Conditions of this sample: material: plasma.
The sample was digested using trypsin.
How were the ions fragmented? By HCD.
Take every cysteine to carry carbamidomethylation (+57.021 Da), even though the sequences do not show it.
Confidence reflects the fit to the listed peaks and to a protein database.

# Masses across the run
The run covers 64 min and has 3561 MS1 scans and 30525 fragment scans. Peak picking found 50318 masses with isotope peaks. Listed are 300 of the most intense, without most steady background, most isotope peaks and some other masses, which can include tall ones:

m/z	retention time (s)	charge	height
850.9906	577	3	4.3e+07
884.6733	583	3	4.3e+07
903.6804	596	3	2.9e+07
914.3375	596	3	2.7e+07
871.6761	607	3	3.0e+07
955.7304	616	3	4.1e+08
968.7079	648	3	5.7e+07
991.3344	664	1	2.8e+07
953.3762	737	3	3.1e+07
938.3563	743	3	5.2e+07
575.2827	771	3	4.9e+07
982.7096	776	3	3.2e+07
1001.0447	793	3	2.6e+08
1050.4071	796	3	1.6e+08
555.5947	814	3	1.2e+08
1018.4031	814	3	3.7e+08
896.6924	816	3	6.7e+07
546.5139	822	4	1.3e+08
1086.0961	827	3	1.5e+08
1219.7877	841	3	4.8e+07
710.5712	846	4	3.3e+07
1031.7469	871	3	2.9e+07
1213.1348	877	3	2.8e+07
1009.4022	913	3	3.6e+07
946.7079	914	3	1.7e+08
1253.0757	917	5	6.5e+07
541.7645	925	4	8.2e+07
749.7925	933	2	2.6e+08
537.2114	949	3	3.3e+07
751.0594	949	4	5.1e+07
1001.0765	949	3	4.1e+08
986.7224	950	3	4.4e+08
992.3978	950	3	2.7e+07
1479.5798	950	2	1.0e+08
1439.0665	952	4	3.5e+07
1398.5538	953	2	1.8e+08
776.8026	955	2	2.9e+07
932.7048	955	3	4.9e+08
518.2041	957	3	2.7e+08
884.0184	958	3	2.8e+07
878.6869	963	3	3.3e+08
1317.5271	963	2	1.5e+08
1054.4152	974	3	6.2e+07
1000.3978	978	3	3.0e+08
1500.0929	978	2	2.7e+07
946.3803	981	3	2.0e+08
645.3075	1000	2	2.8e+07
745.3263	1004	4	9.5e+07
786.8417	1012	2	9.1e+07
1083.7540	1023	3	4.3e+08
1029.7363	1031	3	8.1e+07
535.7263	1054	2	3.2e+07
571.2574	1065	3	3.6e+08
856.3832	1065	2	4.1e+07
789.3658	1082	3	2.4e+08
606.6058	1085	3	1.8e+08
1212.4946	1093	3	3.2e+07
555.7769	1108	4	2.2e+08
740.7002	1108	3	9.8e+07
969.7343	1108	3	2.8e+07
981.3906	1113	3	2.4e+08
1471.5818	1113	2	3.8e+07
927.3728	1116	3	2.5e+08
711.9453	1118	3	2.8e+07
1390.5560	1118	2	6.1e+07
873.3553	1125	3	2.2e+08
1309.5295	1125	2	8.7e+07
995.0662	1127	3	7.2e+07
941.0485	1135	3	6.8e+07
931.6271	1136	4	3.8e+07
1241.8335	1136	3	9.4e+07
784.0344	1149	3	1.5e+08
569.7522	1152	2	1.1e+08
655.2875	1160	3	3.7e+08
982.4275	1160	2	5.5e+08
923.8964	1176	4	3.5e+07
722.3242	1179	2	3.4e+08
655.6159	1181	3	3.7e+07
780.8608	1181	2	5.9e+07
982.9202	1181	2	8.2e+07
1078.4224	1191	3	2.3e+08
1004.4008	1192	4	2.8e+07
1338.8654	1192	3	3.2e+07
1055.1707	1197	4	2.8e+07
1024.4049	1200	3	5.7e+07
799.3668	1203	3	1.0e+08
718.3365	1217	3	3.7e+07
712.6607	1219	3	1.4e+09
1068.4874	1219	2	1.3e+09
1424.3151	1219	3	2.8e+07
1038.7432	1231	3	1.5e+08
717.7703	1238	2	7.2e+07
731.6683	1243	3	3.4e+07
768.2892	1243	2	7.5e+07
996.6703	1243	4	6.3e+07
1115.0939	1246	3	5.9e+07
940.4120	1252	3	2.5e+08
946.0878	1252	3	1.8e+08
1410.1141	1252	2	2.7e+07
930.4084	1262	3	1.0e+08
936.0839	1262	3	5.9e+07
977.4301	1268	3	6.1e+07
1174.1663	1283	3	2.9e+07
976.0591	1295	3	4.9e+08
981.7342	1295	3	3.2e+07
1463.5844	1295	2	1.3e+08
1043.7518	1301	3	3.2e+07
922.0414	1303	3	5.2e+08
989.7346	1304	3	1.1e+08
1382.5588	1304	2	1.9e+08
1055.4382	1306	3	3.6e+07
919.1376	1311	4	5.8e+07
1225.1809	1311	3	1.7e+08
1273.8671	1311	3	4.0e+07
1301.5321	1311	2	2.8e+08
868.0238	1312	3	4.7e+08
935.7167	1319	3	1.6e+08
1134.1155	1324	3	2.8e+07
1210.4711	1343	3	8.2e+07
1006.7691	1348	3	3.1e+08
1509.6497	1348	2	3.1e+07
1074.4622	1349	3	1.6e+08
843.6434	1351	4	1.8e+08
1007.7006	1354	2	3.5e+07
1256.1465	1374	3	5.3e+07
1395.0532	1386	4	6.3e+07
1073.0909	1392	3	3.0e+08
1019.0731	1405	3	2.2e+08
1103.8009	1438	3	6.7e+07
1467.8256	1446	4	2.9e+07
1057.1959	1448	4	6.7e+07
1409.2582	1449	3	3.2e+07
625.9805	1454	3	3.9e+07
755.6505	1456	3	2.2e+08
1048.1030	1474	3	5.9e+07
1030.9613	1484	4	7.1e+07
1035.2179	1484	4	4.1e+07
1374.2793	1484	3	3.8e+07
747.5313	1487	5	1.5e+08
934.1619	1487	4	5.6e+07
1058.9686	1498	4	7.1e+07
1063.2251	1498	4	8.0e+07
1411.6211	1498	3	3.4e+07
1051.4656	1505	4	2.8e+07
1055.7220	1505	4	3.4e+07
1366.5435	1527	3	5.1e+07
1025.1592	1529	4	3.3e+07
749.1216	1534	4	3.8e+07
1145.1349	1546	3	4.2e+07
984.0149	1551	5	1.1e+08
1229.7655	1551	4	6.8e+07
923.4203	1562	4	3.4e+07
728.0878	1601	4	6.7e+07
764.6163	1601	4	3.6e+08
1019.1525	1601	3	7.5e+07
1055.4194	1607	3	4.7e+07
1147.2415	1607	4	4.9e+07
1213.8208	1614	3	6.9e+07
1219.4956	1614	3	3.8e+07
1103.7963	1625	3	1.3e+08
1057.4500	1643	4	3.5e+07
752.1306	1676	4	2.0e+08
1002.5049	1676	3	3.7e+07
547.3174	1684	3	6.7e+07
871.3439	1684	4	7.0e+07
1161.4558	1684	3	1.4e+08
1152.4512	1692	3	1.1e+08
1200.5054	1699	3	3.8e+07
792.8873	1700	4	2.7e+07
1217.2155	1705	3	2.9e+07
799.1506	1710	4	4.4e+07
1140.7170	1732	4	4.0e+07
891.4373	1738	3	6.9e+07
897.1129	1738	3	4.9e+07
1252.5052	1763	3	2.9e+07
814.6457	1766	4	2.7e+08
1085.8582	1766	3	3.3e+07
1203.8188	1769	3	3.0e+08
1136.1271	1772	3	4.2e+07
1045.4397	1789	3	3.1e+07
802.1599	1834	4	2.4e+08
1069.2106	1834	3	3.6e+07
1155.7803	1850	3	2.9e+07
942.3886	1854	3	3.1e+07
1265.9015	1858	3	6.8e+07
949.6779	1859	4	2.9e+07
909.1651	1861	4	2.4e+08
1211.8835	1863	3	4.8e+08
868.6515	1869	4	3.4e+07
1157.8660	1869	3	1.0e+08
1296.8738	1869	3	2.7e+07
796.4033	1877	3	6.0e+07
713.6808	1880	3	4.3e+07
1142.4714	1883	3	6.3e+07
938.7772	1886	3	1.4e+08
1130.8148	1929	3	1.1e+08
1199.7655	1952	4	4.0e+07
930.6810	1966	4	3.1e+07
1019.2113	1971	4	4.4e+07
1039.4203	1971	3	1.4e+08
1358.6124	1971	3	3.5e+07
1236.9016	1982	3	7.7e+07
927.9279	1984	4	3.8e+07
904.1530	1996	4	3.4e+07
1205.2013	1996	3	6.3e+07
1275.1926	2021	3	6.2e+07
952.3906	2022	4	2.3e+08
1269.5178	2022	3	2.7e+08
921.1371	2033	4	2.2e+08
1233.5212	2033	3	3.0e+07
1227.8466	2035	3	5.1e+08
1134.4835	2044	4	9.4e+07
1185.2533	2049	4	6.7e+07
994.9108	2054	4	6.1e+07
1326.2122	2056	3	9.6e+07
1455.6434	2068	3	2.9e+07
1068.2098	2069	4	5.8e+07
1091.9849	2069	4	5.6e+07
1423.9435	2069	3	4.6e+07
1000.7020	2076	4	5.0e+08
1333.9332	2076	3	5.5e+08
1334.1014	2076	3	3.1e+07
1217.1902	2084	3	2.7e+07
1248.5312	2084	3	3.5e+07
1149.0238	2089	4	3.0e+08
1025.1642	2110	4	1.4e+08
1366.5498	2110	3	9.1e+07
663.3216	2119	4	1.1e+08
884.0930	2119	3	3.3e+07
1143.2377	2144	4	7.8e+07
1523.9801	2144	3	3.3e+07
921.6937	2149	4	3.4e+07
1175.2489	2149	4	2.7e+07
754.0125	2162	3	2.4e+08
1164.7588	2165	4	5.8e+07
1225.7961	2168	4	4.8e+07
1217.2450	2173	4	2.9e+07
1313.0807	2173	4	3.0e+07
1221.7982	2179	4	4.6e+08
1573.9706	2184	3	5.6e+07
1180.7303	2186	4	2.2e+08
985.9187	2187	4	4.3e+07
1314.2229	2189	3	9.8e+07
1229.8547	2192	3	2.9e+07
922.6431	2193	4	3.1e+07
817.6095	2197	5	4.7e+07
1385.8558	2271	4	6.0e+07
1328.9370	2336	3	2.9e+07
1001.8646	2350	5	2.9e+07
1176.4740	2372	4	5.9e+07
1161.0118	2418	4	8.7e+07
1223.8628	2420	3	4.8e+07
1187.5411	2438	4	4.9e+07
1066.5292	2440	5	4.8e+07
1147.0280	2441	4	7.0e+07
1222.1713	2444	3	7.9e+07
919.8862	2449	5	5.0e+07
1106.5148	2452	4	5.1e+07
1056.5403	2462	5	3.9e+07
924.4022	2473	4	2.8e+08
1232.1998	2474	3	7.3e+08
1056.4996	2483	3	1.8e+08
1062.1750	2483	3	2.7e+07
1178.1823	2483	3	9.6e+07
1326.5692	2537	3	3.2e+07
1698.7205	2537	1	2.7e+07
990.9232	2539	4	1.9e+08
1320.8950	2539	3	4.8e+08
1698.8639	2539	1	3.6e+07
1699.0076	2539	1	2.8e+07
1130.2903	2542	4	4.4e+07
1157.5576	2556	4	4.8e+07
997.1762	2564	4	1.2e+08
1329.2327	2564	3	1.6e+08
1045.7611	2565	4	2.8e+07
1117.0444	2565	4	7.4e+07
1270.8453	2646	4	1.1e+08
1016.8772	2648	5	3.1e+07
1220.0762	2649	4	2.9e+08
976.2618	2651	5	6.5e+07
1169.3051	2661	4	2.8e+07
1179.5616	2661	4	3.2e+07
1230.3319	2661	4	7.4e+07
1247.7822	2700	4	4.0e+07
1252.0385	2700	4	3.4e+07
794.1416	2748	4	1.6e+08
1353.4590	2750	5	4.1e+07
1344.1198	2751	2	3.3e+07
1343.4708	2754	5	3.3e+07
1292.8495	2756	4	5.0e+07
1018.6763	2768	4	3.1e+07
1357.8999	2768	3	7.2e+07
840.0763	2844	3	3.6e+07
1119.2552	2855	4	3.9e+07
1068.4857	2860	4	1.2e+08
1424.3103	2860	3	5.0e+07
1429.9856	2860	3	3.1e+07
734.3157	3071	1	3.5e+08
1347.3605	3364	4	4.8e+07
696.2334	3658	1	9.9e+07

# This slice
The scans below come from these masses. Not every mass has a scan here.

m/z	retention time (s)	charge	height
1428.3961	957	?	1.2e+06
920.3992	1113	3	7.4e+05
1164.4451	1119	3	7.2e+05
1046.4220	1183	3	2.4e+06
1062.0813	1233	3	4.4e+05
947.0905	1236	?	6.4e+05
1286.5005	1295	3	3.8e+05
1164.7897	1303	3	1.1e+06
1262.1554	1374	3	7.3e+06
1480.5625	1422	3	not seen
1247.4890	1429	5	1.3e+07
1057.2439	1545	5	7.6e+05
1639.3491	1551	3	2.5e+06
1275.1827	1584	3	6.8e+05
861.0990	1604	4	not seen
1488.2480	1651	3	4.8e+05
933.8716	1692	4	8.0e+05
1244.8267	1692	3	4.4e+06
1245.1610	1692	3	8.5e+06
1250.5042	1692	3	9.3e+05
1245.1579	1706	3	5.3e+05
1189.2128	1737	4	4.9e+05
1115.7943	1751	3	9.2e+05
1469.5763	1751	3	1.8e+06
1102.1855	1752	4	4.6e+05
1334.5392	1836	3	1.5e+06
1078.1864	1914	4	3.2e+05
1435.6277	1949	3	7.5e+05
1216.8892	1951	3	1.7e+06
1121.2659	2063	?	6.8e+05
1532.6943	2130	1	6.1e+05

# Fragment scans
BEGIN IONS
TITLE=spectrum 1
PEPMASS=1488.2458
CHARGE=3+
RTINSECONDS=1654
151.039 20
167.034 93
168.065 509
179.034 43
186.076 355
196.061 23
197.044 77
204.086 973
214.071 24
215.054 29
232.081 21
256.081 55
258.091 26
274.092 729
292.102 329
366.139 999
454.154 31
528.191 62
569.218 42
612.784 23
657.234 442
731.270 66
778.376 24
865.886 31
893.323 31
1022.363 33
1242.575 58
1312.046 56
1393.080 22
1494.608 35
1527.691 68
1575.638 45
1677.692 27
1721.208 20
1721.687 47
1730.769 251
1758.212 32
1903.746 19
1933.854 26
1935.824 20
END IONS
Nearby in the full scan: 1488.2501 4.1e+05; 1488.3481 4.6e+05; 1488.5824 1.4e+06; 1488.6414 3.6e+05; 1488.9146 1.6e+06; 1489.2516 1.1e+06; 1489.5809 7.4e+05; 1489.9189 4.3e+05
Call: unknown

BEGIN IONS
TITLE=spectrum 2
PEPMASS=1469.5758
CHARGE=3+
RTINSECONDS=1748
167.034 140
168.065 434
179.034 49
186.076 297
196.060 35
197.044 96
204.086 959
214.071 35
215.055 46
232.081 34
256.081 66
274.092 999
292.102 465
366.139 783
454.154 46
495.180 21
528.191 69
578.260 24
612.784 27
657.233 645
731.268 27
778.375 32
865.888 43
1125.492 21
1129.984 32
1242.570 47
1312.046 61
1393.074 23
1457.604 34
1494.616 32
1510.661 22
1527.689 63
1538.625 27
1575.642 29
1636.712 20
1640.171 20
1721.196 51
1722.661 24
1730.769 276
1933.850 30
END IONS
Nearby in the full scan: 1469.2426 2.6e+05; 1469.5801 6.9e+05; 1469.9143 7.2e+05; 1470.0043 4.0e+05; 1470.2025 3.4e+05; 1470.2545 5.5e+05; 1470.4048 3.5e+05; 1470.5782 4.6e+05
Call: not identified

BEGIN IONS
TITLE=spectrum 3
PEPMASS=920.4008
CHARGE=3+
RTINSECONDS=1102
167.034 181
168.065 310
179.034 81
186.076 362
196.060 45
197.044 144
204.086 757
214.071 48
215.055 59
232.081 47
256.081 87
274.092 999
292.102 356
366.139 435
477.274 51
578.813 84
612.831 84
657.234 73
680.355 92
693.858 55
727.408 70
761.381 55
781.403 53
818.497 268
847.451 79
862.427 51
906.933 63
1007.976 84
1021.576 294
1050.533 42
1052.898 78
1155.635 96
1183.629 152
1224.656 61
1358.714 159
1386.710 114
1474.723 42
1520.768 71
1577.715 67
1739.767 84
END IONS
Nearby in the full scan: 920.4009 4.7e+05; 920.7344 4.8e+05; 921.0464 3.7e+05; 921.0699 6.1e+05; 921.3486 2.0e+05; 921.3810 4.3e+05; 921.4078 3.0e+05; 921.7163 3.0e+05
Call: unidentified

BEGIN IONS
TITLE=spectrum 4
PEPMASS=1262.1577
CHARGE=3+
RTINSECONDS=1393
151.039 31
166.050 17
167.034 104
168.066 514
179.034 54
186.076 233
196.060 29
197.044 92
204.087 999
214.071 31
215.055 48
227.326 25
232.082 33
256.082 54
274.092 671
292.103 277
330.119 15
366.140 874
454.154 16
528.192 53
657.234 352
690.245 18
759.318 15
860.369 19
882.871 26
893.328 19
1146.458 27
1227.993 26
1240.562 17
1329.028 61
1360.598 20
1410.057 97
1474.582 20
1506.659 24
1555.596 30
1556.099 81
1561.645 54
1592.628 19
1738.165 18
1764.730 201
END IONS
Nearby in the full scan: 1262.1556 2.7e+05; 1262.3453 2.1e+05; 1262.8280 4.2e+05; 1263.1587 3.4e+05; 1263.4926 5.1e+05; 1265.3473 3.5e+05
Call: no reliable match

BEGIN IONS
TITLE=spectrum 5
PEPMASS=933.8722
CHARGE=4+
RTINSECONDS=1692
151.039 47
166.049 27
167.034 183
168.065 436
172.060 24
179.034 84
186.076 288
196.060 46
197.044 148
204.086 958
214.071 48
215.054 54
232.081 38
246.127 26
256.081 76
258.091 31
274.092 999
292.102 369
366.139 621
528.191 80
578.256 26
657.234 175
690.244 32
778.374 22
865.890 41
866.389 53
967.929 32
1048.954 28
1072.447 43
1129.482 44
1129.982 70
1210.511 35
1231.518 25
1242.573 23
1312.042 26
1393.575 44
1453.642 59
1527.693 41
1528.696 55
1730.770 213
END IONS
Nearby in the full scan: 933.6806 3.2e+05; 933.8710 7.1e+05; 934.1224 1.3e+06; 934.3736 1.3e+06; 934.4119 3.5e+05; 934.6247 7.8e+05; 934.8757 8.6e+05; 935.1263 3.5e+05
Call: CIQAN[Glycan:HexNAc4Hex5NeuAc2]YSLMENGK, probability 90%
Fragment ions: 274.092 = NeuAc-H2O oxonium, 204.086 = HexNAc oxonium, 366.139 = HexHexNAc oxonium, 168.065 = HexNAc-2H2O oxonium, 292.102 = NeuAc oxonium, 186.076 = HexNAc-H2O oxonium, 1730.770 = Y1+, 657.234 = HexHexNAcNeuAc oxonium, 528.191 = Hex2HexNAc oxonium, 1129.982 = Y4++ iso1, 1528.696 = Y0+ iso1, 866.389 = Y1++ iso1, 1129.482 = Y4++, 865.890 = Y1++, 1527.693 = Y0+, 1210.511 = b10+, 246.127 = a2+, 578.256 = y5+, 778.374 = y7+

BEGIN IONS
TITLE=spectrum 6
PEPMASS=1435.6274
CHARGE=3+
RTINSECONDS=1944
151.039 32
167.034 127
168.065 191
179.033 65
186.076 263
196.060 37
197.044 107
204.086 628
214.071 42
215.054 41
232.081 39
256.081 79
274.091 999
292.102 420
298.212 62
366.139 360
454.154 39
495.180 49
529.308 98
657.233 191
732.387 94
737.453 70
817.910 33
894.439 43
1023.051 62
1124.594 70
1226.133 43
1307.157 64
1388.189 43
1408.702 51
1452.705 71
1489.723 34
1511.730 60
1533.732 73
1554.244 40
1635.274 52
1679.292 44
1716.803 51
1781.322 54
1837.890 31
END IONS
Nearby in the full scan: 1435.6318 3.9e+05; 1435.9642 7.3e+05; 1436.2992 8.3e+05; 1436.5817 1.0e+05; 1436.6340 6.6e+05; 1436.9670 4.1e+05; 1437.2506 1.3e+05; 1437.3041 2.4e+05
Call: not identified

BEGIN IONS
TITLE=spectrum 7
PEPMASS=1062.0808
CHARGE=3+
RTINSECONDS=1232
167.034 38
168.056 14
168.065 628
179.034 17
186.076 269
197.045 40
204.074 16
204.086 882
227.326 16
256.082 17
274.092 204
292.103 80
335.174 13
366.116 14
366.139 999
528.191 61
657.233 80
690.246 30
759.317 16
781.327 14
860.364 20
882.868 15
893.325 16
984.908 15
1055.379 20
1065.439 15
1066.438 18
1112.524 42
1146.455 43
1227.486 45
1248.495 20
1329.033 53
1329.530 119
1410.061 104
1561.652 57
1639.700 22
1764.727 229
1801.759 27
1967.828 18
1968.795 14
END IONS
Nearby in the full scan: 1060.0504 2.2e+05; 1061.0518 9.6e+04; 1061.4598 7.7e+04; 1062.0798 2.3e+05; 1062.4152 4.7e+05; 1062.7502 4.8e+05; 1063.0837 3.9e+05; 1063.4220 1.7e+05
Call: ISEENETTCYMGK, glycosylated (about 1623 Da of glycan, composition uncertain), probability 90%
Fragment ions: 366.139 = HexHexNAc oxonium, 204.086 = HexNAc oxonium, 168.065 = HexNAc-2H2O oxonium, 186.076 = HexNAc-H2O oxonium, 1764.727 = Y1+, 528.191 = Hex2HexNAc oxonium, 1561.652 = Y0+, 1227.486 = b10+, 1146.455 = Y4++, 860.364 = y7+, 1967.828 = Y2+, 759.317 = y6+, 1065.439 = Y3++, 882.868 = Y1++, 781.327 = Y0++, 335.174 = y3+

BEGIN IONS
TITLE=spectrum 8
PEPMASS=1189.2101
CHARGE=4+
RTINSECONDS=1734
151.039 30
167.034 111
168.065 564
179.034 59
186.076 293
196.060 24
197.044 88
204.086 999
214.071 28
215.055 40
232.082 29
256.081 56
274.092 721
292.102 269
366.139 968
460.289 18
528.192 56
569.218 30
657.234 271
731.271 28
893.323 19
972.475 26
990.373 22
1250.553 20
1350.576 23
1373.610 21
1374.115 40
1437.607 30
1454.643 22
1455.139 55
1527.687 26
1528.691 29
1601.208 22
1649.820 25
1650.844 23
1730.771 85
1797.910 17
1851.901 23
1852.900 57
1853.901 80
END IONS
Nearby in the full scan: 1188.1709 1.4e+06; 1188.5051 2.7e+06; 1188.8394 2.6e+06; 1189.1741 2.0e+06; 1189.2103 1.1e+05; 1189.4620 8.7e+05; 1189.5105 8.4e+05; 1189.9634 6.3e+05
Call: unknown

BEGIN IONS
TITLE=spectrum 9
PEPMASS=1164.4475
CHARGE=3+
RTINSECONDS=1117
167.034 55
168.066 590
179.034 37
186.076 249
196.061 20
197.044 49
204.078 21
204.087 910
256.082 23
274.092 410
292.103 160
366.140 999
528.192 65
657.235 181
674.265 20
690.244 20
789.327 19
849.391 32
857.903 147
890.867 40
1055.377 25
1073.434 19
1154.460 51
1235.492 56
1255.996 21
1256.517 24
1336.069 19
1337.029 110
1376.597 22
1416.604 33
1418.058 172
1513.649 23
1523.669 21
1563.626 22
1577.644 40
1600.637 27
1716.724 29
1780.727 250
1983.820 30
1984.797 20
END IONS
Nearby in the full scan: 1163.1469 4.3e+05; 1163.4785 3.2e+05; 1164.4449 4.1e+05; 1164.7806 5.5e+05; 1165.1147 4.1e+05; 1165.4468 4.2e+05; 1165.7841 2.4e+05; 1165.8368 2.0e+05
Call: unidentified

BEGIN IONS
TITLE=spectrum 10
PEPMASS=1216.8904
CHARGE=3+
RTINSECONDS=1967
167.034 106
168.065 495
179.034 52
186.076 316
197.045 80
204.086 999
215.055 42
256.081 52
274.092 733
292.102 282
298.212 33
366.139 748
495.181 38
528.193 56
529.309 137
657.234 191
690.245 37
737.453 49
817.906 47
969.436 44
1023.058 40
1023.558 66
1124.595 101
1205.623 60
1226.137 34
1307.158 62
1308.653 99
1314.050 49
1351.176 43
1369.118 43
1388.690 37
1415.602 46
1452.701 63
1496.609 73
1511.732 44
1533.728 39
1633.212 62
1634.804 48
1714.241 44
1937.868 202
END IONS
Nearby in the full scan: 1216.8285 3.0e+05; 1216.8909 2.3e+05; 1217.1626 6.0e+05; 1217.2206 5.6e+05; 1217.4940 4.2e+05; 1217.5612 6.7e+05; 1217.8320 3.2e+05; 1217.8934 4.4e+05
Call: none found

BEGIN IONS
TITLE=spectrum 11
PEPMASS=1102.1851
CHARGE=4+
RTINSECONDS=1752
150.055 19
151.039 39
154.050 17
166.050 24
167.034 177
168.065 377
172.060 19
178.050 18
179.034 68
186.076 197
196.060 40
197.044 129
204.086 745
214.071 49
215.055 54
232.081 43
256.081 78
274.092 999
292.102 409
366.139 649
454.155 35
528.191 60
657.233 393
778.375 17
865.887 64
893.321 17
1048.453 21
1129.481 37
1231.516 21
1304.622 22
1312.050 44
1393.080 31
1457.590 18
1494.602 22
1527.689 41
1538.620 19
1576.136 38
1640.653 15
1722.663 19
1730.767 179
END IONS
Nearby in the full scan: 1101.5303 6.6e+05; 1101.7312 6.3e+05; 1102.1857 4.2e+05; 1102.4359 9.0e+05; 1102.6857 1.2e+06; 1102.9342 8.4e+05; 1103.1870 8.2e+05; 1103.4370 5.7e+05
Call: not identified

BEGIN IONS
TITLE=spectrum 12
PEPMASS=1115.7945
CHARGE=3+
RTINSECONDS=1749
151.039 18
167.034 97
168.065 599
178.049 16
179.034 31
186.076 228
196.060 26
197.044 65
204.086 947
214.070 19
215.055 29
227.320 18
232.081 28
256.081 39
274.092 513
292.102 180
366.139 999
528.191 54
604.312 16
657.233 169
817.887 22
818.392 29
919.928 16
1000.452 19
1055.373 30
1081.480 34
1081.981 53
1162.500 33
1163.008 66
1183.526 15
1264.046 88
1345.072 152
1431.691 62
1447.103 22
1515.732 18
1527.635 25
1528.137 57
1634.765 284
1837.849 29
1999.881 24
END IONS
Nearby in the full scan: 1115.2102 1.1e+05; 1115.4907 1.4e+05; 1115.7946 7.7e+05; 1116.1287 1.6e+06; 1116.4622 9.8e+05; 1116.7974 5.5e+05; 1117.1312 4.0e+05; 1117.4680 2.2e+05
Call: no reliable match

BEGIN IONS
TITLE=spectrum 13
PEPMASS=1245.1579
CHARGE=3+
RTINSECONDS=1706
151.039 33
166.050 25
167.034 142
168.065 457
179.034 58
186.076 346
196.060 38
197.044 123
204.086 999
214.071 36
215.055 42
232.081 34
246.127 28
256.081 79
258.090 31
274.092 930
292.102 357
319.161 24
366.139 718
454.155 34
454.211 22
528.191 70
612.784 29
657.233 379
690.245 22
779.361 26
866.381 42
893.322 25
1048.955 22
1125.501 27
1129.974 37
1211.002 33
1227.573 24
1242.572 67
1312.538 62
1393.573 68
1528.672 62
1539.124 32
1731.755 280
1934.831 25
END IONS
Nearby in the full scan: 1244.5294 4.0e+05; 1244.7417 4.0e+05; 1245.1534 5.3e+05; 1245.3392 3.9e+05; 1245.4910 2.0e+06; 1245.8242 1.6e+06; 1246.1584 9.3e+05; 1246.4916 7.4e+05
Call: no peptide assigned

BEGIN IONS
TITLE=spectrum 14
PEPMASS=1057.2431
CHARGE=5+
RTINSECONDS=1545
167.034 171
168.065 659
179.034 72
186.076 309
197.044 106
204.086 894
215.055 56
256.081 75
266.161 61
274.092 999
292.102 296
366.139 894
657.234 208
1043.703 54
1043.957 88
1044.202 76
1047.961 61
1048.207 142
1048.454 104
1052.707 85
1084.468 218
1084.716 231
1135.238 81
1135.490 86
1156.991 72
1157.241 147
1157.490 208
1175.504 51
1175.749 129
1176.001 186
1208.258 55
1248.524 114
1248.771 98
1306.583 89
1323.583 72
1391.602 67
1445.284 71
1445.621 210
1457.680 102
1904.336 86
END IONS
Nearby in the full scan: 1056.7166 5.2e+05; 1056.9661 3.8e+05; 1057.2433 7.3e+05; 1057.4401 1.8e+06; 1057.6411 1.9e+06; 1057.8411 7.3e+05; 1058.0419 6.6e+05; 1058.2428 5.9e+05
Call: not identified

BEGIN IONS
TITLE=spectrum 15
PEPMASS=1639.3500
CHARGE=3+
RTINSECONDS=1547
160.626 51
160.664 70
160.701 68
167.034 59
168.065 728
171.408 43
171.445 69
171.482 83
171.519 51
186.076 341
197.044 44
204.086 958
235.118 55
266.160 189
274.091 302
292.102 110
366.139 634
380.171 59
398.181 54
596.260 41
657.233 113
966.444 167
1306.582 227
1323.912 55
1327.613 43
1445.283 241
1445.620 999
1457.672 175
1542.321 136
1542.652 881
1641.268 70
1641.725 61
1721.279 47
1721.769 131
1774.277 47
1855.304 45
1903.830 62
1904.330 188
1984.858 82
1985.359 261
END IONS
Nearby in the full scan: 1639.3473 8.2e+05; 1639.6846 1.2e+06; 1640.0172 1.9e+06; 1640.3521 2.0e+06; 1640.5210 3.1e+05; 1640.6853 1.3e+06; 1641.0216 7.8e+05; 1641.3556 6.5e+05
Call: no confident match

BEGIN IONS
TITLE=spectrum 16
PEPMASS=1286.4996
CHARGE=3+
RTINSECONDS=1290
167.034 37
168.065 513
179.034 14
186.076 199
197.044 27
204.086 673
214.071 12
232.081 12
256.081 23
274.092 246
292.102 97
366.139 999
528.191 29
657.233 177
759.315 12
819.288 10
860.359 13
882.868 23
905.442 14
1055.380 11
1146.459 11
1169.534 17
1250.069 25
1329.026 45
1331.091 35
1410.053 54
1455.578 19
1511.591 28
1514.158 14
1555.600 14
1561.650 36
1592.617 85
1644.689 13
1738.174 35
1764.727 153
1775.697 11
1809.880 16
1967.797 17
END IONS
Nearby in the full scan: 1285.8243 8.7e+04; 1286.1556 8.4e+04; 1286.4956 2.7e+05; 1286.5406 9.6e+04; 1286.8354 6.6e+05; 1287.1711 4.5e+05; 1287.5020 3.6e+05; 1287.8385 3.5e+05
Call: none found

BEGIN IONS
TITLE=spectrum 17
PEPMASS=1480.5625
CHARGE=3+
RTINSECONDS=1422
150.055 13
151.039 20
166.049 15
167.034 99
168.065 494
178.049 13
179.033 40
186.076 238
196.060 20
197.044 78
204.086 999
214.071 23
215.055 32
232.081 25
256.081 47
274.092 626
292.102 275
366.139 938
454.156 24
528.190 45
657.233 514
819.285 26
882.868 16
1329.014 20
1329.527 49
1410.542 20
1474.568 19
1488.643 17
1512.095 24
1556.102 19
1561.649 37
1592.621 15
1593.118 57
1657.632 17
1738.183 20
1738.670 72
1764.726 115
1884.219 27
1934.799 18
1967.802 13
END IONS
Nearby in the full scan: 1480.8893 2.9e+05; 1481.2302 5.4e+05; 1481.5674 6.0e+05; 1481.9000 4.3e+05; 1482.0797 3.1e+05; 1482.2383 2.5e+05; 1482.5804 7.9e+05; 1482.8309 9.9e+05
Call: no confident match

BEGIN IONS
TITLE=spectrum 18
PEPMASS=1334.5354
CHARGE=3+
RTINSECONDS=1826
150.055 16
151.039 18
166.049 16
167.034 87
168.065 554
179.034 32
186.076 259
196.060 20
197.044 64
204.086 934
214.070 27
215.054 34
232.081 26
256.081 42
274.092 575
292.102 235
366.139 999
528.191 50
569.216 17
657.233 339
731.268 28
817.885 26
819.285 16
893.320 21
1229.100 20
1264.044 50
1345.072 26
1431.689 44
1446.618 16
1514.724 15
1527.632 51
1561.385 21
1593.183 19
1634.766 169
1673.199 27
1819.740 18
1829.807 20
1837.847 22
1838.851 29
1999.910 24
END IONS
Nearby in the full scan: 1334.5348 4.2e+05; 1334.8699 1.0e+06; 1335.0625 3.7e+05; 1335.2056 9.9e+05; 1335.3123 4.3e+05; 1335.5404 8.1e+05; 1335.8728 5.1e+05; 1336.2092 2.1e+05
Call: no peptide assigned

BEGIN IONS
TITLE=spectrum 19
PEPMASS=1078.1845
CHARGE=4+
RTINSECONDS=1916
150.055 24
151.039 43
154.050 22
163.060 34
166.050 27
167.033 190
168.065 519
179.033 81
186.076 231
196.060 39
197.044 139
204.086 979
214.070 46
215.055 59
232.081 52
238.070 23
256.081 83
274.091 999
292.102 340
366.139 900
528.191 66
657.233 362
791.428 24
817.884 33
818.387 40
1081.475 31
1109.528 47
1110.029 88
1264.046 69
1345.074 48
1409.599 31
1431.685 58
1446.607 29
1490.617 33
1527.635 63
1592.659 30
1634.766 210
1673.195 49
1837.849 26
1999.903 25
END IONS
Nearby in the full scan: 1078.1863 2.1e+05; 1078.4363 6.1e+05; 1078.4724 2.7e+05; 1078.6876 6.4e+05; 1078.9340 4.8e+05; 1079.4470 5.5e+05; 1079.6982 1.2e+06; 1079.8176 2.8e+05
Call: no reliable match

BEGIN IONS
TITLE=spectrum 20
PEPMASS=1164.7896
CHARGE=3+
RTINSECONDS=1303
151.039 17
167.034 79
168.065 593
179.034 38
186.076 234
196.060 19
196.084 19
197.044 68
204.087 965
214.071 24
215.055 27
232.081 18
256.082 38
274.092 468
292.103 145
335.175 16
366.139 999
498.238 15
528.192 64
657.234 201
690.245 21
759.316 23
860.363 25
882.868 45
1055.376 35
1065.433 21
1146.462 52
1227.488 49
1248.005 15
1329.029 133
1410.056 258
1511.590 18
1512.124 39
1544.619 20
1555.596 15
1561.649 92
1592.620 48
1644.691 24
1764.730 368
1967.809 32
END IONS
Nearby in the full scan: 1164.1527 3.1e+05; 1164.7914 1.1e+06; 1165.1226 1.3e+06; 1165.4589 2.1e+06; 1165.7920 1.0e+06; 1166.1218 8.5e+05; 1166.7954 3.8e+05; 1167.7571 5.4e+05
Call: ISEENETTCYMGK plus an N-glycan near 1931 Da; its composition is open, probability 90%
Fragment ions: 366.139 = HexHexNAc oxonium, 204.087 = HexNAc oxonium, 168.065 = HexNAc-2H2O oxonium, 1764.730 = Y1+, 186.076 = HexNAc-H2O oxonium, 1561.649 = Y0+, 528.192 = Hex2HexNAc oxonium, 1146.462 = Y4++, 1227.488 = b10+, 882.868 = Y1++, 1967.809 = Y2+, 860.363 = y7+, 759.316 = y6+, 1065.433 = Y3++, 335.175 = y3+, 498.238 = y4+

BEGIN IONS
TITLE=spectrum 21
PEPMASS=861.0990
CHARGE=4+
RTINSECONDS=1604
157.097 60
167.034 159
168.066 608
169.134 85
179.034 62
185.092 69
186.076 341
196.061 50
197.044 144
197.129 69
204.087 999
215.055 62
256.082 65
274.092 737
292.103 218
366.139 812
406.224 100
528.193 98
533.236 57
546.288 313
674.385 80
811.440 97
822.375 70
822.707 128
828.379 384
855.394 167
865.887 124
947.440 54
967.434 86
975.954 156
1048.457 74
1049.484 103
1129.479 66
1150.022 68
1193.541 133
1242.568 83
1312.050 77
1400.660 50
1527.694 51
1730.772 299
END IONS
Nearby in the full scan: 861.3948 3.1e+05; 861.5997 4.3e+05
Call: unknown

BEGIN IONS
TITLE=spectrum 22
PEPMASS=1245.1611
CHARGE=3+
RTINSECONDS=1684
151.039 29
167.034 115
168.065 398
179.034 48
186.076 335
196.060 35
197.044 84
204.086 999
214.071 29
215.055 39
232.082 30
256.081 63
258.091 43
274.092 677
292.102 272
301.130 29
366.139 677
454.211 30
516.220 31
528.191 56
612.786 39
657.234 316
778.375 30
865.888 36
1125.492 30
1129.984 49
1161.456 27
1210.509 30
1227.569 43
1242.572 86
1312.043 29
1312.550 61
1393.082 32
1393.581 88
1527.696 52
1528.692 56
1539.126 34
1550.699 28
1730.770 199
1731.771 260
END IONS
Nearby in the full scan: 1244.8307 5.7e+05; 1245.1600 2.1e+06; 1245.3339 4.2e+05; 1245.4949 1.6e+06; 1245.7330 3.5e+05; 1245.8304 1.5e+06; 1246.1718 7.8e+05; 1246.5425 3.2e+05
Call: no reliable match

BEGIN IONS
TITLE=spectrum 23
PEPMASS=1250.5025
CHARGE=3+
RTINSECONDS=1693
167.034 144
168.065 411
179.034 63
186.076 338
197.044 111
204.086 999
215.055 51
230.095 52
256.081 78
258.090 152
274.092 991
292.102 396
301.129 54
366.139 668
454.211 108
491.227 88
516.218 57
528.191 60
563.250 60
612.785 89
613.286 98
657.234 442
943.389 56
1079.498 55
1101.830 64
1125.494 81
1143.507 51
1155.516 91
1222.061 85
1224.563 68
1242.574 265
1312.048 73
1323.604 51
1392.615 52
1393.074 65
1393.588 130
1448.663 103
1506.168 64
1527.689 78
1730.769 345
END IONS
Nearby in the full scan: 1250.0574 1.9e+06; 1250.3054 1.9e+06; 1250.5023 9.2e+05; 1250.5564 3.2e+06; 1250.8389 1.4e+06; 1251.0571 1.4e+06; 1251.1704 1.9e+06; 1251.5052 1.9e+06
Call: unknown

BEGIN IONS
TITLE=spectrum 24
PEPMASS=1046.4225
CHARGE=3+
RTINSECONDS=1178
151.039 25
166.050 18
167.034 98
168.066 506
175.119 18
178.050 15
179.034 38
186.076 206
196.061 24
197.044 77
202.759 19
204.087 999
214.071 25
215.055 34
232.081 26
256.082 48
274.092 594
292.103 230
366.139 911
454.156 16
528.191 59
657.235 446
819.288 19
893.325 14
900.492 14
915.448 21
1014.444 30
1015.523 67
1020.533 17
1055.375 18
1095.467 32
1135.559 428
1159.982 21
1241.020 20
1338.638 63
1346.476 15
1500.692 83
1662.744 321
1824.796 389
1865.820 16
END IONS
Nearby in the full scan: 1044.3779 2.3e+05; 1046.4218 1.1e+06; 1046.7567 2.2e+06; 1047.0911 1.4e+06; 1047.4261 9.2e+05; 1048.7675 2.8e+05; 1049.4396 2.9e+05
Call: unidentified

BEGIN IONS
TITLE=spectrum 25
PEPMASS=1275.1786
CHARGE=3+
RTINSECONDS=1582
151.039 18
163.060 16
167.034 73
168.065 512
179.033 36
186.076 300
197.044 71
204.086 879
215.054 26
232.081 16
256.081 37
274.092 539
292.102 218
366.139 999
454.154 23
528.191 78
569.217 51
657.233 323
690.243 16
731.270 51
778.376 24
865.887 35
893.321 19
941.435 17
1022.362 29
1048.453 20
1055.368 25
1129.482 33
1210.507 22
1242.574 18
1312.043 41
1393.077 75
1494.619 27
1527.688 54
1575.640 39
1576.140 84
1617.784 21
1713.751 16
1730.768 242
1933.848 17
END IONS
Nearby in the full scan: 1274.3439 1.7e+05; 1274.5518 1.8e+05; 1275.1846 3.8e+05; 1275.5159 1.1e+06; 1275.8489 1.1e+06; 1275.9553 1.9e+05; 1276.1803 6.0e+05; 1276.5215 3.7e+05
Call: CIQANYSLMENGK, glycosylated (about 2296 Da of glycan, composition uncertain), probability 90%
Fragment ions: 366.139 = HexHexNAc oxonium, 204.086 = HexNAc oxonium, 168.065 = HexNAc-2H2O oxonium, 186.076 = HexNAc-H2O oxonium, 1730.768 = Y1+, 528.191 = Hex2HexNAc oxonium, 1527.688 = Y0+, 865.887 = Y1++, 1129.482 = Y4++, 778.376 = y7+, 1210.507 = b10+, 1048.453 = Y3++, 941.435 = y8+, 1933.848 = Y2+

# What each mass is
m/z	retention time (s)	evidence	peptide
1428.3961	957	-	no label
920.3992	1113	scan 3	no label
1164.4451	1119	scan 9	no label
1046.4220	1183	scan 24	no label
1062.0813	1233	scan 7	ISEENETTCYMGK carrying about 1623 Da of N-glycan of unsettled composition
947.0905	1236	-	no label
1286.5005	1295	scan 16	no label
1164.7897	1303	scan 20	ISEENETTCYMGK plus an N-glycan near 1931 Da; its composition is open
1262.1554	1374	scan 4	no label
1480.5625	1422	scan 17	no label
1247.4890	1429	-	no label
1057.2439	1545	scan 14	no label
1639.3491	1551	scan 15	no label
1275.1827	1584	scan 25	CIQANYSLMENGK with an N-glycan of about 2296 Da, composition not settled
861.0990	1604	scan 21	no label
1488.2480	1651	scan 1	no label
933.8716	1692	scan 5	CIQAN[Glycan:HexNAc4Hex5NeuAc2]YSLMENGK
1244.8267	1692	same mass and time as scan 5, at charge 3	CIQAN[Glycan:HexNAc4Hex5NeuAc2]YSLMENGK
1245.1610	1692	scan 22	no label
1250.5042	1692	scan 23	no label
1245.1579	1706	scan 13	no label
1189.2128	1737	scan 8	no label
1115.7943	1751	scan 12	no label
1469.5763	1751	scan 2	no label
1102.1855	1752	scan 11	no label
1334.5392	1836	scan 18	no label
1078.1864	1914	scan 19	no label
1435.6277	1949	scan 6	no label
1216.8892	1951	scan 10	no label
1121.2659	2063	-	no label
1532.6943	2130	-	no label